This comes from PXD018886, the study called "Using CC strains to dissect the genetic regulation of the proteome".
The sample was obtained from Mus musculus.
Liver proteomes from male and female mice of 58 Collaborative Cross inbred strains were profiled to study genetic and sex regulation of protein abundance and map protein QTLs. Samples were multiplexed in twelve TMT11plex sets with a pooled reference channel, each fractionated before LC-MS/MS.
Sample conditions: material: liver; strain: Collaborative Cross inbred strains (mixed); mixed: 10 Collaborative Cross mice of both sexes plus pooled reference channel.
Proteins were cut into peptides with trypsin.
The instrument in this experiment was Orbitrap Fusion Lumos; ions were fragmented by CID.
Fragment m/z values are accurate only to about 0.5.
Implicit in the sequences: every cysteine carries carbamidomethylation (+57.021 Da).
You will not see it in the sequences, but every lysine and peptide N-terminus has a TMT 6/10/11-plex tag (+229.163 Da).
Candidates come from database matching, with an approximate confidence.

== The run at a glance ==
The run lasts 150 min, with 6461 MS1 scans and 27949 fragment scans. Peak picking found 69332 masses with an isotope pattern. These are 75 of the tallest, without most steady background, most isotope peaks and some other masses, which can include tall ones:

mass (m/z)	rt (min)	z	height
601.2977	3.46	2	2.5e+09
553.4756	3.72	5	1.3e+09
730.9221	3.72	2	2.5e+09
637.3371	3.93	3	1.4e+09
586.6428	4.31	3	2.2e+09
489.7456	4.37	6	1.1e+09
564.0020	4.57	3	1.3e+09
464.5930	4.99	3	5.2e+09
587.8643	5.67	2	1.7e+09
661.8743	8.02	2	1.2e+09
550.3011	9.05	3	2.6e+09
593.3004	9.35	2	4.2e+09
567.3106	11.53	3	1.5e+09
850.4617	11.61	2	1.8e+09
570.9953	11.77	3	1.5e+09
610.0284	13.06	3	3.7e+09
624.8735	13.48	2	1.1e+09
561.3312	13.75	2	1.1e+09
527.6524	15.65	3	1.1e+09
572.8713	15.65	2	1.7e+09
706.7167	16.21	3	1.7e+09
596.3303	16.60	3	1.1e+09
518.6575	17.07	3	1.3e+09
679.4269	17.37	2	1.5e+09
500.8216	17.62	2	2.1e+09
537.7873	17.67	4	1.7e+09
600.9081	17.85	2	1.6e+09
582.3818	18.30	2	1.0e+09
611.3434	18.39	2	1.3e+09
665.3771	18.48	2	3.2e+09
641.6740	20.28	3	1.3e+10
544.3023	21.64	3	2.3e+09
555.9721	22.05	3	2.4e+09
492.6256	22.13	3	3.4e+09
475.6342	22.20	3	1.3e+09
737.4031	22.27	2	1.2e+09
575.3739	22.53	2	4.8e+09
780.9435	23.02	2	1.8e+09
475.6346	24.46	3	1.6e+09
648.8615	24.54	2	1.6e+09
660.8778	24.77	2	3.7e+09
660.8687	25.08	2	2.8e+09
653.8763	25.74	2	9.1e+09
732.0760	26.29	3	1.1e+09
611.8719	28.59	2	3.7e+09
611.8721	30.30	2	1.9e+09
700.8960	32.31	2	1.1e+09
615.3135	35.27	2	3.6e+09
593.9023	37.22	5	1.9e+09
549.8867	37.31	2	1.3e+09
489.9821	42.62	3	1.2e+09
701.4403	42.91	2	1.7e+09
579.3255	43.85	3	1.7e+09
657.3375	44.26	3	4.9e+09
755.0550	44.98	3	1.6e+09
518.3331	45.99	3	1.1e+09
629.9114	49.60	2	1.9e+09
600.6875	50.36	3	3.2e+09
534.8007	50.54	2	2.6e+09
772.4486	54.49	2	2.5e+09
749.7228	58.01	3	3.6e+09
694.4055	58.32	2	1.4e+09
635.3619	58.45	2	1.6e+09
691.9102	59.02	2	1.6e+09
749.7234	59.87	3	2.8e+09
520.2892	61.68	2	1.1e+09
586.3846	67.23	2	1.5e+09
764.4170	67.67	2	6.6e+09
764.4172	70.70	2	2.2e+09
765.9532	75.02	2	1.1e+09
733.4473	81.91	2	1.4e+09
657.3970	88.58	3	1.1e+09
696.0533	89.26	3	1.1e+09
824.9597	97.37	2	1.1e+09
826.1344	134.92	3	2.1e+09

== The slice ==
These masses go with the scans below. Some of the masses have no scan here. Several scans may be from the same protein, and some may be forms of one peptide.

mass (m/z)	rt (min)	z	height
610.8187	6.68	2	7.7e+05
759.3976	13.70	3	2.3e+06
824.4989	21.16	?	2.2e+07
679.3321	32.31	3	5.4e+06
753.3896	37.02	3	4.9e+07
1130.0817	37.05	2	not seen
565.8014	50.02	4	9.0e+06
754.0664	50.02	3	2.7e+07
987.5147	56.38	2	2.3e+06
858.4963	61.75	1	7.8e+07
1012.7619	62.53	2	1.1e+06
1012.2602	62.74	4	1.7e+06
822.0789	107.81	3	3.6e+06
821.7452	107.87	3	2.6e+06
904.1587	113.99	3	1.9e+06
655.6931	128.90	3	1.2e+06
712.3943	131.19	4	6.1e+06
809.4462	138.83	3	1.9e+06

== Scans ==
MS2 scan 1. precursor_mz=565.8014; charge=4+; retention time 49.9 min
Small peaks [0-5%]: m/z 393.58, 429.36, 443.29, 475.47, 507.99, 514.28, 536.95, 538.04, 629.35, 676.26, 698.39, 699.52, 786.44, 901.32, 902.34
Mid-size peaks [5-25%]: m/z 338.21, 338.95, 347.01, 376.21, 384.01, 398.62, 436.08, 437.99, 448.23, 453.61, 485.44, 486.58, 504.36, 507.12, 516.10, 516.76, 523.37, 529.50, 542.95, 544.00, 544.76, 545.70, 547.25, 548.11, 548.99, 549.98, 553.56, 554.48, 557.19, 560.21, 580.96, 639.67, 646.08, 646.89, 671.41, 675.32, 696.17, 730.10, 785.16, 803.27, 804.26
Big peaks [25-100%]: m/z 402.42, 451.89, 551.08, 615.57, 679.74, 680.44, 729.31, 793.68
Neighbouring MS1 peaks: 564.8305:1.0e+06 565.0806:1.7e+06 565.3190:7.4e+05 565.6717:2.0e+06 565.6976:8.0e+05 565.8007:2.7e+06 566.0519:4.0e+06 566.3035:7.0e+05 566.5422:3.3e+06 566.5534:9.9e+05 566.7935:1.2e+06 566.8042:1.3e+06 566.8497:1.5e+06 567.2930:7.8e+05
Proposed sequence: SMVQQVEEMVHTQQK
Reliability: 0.99
Alternatives: nothing close
Peak annotations:
* 679.74 = y9++
* 451.89 = b6++
* 402.42 = b5++
* 615.57 = y8++
* 729.31 = y10++
* 551.08 = y7++
* 793.68 = y11++
* 485.44 = y6++
* 547.25 = b3+
* 803.27 = b5+
* 580.96 = b8++
* 675.32 = b4+
* 804.26 = b5+ iso1
* 376.21 = y1+
* 448.23 = b2+
* 504.36 = y2+
* 902.34 = b6+
* 676.26 = b4+ iso1

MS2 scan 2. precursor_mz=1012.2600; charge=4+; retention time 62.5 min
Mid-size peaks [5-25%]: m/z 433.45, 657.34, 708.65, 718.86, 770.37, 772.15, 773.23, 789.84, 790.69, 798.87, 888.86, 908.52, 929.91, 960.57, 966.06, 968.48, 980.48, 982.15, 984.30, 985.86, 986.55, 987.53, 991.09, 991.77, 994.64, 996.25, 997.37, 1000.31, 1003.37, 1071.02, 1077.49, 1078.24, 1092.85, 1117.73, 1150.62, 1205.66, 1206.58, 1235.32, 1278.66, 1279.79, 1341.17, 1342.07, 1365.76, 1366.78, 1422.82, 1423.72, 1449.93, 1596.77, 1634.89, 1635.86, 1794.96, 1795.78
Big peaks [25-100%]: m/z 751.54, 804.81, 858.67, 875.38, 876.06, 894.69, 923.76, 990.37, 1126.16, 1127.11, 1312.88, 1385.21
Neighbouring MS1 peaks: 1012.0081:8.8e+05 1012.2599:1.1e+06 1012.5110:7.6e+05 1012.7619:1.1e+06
Proposed sequence: LNSLLSEYESGPDCPPQNVHYRPINVNSSDGK with an M+1 precursor
Reliability: 0.90
Alternatives: nothing close
Peak annotations:
* 804.81 = y19+++
* 875.38 = y21+++
* 1126.16 = y18++
* 858.67 = y13++
* 1206.58 = y19++
* 986.55 = b7+
* 1077.49 = y17++
* 1365.76 = b10+
* 1278.66 = b9+
* 1366.78 = b10+ iso1
* 433.45 = y2+
* 708.65 = y11++
* 1092.85 = y27+++
* 770.37 = b5+
* 1422.82 = b11+
* 1634.89 = b13+
* 657.34 = b4+
* 968.48 = b7-H2O+
* 718.86 = y17+++
* 1794.96 = y30++ or b14+

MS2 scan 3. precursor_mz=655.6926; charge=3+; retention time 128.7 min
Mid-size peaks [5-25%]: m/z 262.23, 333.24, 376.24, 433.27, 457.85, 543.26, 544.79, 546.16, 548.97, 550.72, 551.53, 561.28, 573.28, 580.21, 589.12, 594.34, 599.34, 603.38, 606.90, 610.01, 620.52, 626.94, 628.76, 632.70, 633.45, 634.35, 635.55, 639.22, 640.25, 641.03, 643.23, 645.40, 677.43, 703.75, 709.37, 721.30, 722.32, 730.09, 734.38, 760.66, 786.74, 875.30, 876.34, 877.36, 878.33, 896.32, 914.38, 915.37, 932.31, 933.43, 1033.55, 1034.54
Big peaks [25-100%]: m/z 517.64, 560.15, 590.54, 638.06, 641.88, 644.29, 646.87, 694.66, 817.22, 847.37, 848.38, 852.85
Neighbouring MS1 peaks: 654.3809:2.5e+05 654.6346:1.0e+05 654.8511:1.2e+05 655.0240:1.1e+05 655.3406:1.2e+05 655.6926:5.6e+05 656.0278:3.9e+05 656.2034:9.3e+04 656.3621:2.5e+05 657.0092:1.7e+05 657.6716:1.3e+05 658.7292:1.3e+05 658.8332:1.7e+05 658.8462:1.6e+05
Proposed sequence: LLYDIWGDTVNIASR
Reliability: 0.99
Alternatives: nothing close
Peak annotations:
* 852.85 = b13++
* 560.15 = y5+
* 817.22 = b12++
* 847.37 = b5+
* 848.38 = b5+ iso1
* 543.26 = y5-NH3+
* 932.31 = y9+
* 561.28 = y5+ iso1
* 734.38 = b4+
* 333.24 = y3+
* 875.30 = y8+
* 1033.55 = b6+
* 603.38 = b8++
* 594.34 = b8-H2O++

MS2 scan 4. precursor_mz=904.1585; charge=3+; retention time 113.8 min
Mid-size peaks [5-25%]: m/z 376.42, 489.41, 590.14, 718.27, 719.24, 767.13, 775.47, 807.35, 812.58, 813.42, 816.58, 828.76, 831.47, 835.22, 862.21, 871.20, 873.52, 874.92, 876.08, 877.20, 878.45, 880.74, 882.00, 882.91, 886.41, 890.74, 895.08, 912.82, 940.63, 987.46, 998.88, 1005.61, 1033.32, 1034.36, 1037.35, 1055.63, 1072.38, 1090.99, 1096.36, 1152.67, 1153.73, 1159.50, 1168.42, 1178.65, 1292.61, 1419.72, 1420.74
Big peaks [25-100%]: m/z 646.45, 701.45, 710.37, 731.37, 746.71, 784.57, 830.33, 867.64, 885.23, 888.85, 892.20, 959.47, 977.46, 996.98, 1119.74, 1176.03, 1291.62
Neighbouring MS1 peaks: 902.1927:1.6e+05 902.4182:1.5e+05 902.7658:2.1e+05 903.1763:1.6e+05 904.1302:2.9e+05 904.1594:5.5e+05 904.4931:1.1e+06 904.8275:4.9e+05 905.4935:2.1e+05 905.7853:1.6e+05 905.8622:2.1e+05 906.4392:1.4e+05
Proposed sequence: DSVTVFVSNLPYSIEEPEVK
Reliability: 0.99
Alternatives: nothing close
Peak annotations:
* 701.45 = y4+
* 646.45 = b10++
* 1291.62 = b10+
* 867.64 = y13++
* 710.37 = y10++
* 959.47 = y6+
* 830.33 = y5+
* 977.46 = b7+
* 731.37 = b5+
* 1419.72 = y10+
* 878.45 = b6+
* 1292.61 = b10+ iso1
* 767.13 = y11++
* 1055.63 = y7-NH3+
* 1005.61 = b16++
* 1168.42 = b19++
* 489.41 = b7++
* 1420.74 = y10+ iso1
* 1178.65 = b9+
* 831.47 = y5+ iso1
* 1159.50 = y8+

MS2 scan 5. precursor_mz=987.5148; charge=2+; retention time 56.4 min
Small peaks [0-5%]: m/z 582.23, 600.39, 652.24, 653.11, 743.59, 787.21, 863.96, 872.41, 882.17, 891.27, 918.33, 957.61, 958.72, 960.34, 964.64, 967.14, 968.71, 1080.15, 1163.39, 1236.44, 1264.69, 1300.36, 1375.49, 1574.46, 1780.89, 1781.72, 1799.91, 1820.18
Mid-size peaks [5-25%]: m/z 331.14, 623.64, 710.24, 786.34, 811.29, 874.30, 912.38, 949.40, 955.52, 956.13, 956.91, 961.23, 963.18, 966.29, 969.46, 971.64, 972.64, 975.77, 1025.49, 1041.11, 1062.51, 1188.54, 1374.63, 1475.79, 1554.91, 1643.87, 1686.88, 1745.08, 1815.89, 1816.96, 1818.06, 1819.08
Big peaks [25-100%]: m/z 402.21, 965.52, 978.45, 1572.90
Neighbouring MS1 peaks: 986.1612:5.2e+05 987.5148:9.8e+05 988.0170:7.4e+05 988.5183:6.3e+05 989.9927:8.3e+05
Proposed sequence: TAPTGEYLTTGSFMIR
Reliability: 0.99
Alternatives: nothing close
Peak annotations:
* 1572.90 = y14+
* 978.45 = p-H2O++
* 402.21 = b2+
* 1643.87 = y15+
* 786.34 = b6+
* 1188.54 = y10+
* 912.38 = y8+
* 949.40 = b7+
* 1025.49 = y9+
* 1062.51 = b8+
* 331.14 = b1+
* 1374.63 = y12+
* 710.24 = y6+
* 1686.88 = b14+
* 811.29 = y7+
* 1475.79 = y13+
* 1799.91 = b15+
* 600.39 = b4+
* 582.23 = b4-H2O+
* 1375.49 = y12+ iso1
* 1264.69 = b10+
* 787.21 = b6+ iso1

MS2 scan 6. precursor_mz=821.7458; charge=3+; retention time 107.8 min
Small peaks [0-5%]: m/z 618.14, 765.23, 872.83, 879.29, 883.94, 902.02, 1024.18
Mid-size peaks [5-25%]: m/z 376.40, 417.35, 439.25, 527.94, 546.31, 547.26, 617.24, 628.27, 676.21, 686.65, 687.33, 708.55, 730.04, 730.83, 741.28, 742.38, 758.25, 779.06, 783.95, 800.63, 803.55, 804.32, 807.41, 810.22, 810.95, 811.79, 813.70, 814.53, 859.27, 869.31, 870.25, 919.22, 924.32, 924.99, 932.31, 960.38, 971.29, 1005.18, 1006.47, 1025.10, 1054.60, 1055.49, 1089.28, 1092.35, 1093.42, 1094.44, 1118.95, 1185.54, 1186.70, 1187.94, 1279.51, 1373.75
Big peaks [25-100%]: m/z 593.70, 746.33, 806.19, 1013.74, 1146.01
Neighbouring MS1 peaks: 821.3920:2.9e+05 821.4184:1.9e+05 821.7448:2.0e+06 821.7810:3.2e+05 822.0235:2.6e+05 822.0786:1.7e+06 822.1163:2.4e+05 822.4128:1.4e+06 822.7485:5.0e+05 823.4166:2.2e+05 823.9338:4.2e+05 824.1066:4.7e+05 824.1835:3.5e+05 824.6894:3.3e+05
Proposed sequence: LVEGLQGQMWSSDWAEELR
Reliability: 0.90
Alternatives: nothing close
Peak annotations:
* 593.70 = b9++
* 803.55 = y6+
* 546.31 = y4+
* 924.32 = b14++
* 617.24 = y5+
* 1092.35 = y9+
* 869.31 = b6+
* 686.65 = b10++
* 730.04 = b11++
* 741.28 = b5+
* 628.27 = b4+
* 1185.54 = b9+
* 417.35 = y3+
* 1054.60 = b8+
* 1024.18 = b16++

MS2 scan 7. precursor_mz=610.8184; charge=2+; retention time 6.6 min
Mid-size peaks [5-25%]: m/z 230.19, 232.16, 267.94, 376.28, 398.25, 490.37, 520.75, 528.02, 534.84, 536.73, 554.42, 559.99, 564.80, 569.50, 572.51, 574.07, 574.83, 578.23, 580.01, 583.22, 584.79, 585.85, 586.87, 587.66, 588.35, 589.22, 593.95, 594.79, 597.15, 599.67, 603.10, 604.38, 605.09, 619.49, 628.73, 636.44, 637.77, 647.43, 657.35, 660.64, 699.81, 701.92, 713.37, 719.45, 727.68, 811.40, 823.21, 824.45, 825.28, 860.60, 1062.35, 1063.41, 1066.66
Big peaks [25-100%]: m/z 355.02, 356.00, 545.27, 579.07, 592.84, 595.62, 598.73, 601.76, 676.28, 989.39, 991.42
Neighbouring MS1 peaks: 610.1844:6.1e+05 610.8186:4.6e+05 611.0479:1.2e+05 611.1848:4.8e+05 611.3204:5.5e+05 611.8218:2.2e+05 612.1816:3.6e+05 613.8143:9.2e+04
Proposed sequence: PAFMPSEGR
Reliability: 0.95
Alternatives: nothing close
Peak annotations:
* 601.76 = p-H2O++
* 676.28 = y6+
* 989.39 = b7+
* 545.27 = y5+ or b3+
* 823.21 = y7+
* 232.16 = y2+
* 398.25 = b2+

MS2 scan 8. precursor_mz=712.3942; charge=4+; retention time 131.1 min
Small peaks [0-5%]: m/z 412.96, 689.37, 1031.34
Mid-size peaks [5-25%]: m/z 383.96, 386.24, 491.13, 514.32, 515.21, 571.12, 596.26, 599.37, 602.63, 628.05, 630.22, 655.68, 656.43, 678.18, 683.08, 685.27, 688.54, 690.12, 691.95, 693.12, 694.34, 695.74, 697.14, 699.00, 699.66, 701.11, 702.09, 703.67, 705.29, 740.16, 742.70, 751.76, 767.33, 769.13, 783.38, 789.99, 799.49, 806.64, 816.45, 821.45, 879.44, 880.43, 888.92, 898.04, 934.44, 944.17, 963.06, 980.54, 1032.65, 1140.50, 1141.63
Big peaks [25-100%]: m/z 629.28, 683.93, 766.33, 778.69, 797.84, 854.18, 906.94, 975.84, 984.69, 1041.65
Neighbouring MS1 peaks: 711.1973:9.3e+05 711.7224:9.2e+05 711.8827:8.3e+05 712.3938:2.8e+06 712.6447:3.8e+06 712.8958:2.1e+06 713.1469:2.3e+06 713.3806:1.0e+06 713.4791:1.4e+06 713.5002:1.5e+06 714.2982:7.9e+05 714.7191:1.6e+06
Proposed sequence: GVPLSDQDRIPWLCTLHDILLR
Reliability: 0.99
Alternatives: nothing close
Peak annotations:
* 797.84 = b12++
* 854.18 = b13++ or y21+++
* 683.93 = y16+++
* 778.69 = b18+++
* 766.33 = y6+
* 629.28 = y5+
* 984.69 = b15++
* 383.96 = y6++
* 934.44 = b14++
* 767.33 = y6+ iso1
* 816.45 = y13-H2O++ or b19+++
* 514.32 = y4+
* 740.16 = b17+++
* 980.54 = y8+
* 630.22 = y5+ iso1
* 599.37 = b9++
* 1140.50 = y9+
* 879.44 = y7+
* 769.13 = y12++
* 386.24 = b2+
* 515.21 = y4+ iso1
* 596.26 = b4+
* 1141.63 = y9+ iso1

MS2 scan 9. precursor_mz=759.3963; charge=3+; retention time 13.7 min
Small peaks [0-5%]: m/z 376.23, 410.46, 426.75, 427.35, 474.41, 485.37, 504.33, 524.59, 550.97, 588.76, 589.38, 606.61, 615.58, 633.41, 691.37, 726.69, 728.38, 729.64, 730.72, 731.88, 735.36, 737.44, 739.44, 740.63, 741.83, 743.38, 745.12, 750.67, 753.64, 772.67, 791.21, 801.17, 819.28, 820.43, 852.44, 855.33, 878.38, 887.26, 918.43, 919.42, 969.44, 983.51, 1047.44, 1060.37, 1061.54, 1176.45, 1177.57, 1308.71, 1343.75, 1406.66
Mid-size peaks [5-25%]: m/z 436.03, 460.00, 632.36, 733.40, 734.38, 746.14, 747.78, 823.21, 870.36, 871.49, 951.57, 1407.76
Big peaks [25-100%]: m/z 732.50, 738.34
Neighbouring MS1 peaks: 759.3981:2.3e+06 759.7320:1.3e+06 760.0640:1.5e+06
Relative to scan 1, the neutral mass is about 15.99 Da heavier. Recurring here: that scan's y1+, y2+ and y7++. Moved by the same mass, divided by the ion's charge: scan 1's b4+ to 691.37, b5+ to 819.28, b6+ to 918.43, b8++ to 588.76.
Proposed sequence: SM[+15.9949]VQQVEEMVHTQQK
Reliability: 0.99
Alternatives: nothing close
Peak annotations:
* 870.36 = y5+
* 632.36 = y3+
* 504.33 = y2+
* 376.23 = y1+
* 918.43 = b6+
* 1406.66 = b10+
* 819.28 = b5+
* 588.76 = b8++
* 969.44 = y6+
* 550.97 = y7++
* 1047.44 = b7+
* 852.44 = y5-H2O+
* 691.37 = b4+
* 633.41 = y3+ iso1
* 1176.45 = b8+

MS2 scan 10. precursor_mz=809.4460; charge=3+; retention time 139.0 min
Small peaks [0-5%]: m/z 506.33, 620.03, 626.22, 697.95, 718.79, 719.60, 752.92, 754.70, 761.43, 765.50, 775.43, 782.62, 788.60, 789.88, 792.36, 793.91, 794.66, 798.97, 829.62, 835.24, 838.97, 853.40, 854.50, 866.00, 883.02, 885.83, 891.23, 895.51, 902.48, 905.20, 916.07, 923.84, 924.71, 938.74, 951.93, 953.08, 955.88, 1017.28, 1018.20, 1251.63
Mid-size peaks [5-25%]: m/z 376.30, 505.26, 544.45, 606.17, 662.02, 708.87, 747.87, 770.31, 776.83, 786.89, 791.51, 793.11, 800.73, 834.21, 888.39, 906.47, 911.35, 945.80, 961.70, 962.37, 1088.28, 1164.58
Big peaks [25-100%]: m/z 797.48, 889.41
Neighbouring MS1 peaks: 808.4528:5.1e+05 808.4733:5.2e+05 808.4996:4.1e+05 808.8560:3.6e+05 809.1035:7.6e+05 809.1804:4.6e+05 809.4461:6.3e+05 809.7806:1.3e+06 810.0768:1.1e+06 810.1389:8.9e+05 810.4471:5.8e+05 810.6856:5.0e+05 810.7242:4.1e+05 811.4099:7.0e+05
Proposed sequence: DIFGLLQAYADGVDLTEK
Reliability: 0.99
Alternatives: nothing close
Peak annotations:
* 747.87 = b12++
* 961.70 = b16++
* 911.35 = y15++ or b15++
* 505.26 = y2+
* 834.21 = y5+
* 888.39 = b6+
* 606.17 = y3+
* 376.30 = y1+
* 883.02 = y14++
* 775.43 = b5+
* 835.24 = y5+ iso1
* 506.33 = y2+ iso1

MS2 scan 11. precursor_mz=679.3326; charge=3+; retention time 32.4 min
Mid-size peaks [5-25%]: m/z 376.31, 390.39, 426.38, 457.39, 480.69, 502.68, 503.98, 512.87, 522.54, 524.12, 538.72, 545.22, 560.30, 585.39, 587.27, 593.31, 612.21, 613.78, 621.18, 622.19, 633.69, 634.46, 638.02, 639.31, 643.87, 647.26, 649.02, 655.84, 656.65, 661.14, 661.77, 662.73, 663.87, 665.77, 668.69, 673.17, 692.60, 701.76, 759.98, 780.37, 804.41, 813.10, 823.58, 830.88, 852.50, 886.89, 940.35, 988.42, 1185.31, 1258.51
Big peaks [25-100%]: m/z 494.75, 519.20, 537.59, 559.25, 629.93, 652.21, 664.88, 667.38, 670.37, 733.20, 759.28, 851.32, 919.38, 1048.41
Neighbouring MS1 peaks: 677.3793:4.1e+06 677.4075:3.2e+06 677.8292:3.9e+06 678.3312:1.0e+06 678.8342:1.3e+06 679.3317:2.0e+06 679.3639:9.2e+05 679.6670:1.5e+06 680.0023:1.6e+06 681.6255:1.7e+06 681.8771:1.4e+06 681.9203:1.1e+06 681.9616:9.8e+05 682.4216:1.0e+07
Proposed sequence: FFQQAHEWVDEGSAR
Reliability: 0.99
Alternatives: nothing close
Peak annotations:
* 559.25 = b7++
* 652.21 = b8++ or b3+
* 919.38 = y8+
* 851.32 = b5+
* 759.28 = b10++
* 494.75 = b6++
* 519.20 = y5+
* 1048.41 = y9+
* 733.20 = y7+
* 780.37 = b4+
* 593.31 = y10++
* 701.76 = b9++
* 886.89 = b13-H2O++
* 426.38 = b5++
* 988.42 = b6+

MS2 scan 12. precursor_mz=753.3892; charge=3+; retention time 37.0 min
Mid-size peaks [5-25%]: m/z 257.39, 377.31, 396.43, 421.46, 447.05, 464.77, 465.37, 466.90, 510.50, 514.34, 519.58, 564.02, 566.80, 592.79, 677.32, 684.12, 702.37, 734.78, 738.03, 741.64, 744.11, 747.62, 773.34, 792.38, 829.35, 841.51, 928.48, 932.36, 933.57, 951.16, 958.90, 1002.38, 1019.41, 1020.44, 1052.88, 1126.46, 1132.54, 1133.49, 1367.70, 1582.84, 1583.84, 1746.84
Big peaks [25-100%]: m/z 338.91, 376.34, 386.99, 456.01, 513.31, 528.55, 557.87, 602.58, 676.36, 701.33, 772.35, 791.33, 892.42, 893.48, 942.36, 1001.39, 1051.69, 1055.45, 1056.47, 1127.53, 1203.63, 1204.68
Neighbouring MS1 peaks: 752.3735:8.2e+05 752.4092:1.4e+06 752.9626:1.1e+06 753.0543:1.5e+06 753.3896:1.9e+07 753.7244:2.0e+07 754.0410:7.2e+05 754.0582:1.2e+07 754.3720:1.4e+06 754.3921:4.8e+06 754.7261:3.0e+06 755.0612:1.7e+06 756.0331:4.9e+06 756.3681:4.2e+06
Proposed sequence: LGSDVACSLAYTDYHK
Reliability: 0.99
Alternatives: nothing close
Peak annotations:
* 602.58 = b10++
* 557.87 = b9-H2O++
* 513.31 = y2+
* 892.42 = y5+
* 376.34 = y1+
* 676.36 = y3+
* 1055.45 = y6+
* 942.36 = b15++
* 701.33 = b5+
* 893.48 = y5+ iso1
* 791.33 = y4+
* 1203.63 = b10+
* 1204.68 = b10+ iso1
* 772.35 = b6+
* 1056.47 = y6+ iso1
* 338.91 = y3++
* 564.02 = y7++
* 1019.41 = b8+
* 792.38 = y4+ iso1
* 514.34 = y2+ iso1
* 747.62 = p-H2O+++
* 1126.46 = y7+
* 702.37 = b5+ iso1
* 829.35 = y12++
* 677.32 = y3+ iso1
* 932.36 = b7+
* 257.39 = y2++
* 1132.54 = b9+
* 684.12 = b11++
* 377.31 = y1+ iso1
* 396.43 = y4++
* 510.50 = b8++
* 1582.84 = b13+
* 466.90 = b7++
* 958.90 = y15++
* 566.80 = b9++
* 744.11 = y10++
* 734.78 = y10-H2O++ or b12++

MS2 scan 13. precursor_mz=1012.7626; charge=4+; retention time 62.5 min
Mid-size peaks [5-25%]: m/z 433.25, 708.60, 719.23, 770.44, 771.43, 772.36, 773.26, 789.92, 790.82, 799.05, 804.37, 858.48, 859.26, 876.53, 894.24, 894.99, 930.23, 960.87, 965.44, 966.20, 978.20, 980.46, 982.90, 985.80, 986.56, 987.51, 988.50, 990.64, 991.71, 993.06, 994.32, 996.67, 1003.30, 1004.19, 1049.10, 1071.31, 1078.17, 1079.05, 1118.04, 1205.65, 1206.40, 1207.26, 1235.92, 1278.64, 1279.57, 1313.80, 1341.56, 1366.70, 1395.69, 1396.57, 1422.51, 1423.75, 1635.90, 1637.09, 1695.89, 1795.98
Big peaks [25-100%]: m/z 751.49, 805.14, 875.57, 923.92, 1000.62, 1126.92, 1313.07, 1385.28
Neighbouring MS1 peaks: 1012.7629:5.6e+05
Proposed sequence: LNSLLSEYESGPDCPPQNVHYRPINVNSSDGK with an M+3 precursor
Reliability: 0.50
Alternatives: LNSLLSEYESGPDCPPQN[+0.9840]VHYRPINVNSSDGK with an M+2 precursor, probability 0.25
Peak annotations for the first candidate:
* 751.49 = y18+++
* 875.57 = y21+++
* 858.48 = y13++
* 986.56 = b7+
* 1278.64 = b9+
* 708.60 = y11++
* 770.44 = b5+
* 1279.57 = b9+ iso1
* 894.24 = y22+++
* 789.92 = y12++
* 433.25 = y2+
* 1422.51 = b11+
* 1206.40 = y19++
* 966.20 = y24+++

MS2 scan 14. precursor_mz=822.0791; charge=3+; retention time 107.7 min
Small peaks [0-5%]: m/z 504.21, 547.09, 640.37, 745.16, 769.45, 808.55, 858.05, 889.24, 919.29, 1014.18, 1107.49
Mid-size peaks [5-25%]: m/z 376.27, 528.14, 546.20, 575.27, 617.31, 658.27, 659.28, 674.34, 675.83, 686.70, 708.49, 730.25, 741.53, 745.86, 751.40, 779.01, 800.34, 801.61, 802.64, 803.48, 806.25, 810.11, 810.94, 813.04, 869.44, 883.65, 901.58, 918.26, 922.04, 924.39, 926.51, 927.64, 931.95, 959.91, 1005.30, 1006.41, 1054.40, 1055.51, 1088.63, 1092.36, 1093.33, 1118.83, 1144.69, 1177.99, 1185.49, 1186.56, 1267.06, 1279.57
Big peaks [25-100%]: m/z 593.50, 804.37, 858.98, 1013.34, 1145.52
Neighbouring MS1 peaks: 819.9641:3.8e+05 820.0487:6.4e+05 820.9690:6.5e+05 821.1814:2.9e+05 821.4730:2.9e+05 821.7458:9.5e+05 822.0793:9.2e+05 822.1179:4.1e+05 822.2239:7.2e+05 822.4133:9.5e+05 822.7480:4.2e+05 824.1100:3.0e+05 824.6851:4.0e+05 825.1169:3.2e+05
Proposed sequence: LVEGLQGQMWSSDWAEELR with an M+1 precursor
Reliability: 0.90
Alternatives: nothing close
Peak annotations:
* 593.50 = b9++
* 1145.52 = b18++
* 924.39 = b14++
* 686.70 = b10++
* 959.91 = b15++
* 869.44 = b6+
* 1092.36 = y9+
* 617.31 = y5+
* 546.20 = y4+
* 1185.49 = b9+
* 741.53 = b5+
* 926.51 = b7+
* 1088.63 = b17++
* 1093.33 = y9+ iso1
* 1054.40 = b8+
* 1005.30 = y8+
* 927.64 = b7+ iso1
* 769.45 = y12++
* 547.09 = y4+ iso1

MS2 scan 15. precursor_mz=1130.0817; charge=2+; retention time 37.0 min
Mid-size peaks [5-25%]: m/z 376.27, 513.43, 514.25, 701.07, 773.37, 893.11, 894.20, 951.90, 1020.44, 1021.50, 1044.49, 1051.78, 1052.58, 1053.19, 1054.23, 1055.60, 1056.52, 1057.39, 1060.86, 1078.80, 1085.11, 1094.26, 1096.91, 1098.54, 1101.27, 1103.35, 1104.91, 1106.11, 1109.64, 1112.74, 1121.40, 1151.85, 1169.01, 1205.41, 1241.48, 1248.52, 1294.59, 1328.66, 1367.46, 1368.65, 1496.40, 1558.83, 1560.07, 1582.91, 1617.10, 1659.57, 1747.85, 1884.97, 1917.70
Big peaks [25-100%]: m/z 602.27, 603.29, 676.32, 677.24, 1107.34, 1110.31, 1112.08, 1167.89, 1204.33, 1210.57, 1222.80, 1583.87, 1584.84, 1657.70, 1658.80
Proposed sequence: LGSDVACSLAYTDYHK with an M+1 precursor
Reliability: 0.70
Alternatives: nothing close
Peak annotations:
* 602.27 = b4+
* 676.32 = y3+
* 513.43 = y2+
* 1121.40 = p-NH3++
* 1055.60 = y6+
* 773.37 = y4-H2O+
* 376.27 = y1+
* 1582.91 = b13+
* 1109.64 = y7-NH3+
* 1056.52 = y6+ iso1

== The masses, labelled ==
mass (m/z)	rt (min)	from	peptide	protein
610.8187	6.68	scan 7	PAFMPSEGR	Actn4 (or a close relative)
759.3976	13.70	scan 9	SM[+15.9949]VQQVEEMVHTQQK	Palmd
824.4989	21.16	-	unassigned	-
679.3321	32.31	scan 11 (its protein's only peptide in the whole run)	FFQQAHEWVDEGSAR	Arhgef40 (rests on one peptide)
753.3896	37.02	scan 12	LGSDVACSLAYTDYHK	Ilvbl
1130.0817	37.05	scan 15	LGSDVACSLAYTDYHK with an M+1 precursor (uncertain)	Ilvbl, if the peptide is right
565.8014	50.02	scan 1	SMVQQVEEMVHTQQK	Palmd
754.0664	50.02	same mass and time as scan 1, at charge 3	SMVQQVEEMVHTQQK	Palmd
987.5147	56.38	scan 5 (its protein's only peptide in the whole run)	TAPTGEYLTTGSFMIR	Nemf (rests on one peptide)
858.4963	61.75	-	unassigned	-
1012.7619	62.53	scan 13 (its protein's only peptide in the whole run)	LNSLLSEYESGPDCPPQNVHYRPINVNSSDGK with an M+3 precursor (uncertain)	Plekha5, if the peptide is right (rests on one peptide)
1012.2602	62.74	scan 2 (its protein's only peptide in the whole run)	LNSLLSEYESGPDCPPQNVHYRPINVNSSDGK with an M+1 precursor	Plekha5 (rests on one peptide)
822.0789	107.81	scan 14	LVEGLQGQMWSSDWAEELR with an M+1 precursor	Ilvbl
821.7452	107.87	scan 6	LVEGLQGQMWSSDWAEELR	Ilvbl
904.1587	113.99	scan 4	DSVTVFVSNLPYSIEEPEVK	Sart3
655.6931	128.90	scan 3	LLYDIWGDTVNIASR	Adcy9
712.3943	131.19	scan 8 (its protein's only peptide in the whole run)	GVPLSDQDRIPWLCTLHDILLR	Idnk (rests on one peptide)
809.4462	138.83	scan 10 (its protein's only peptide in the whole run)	DIFGLLQAYADGVDLTEK	Asap2 (rests on one peptide)

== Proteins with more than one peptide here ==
- Scans 6, 12 and 14: 2 peptides of 2-hydroxyacyl-CoA lyase 2 (Ilvbl, Q8BU33). These scans cover residues 405-423 and 562-577 of its 632 residues. Scan 15 may belong here too.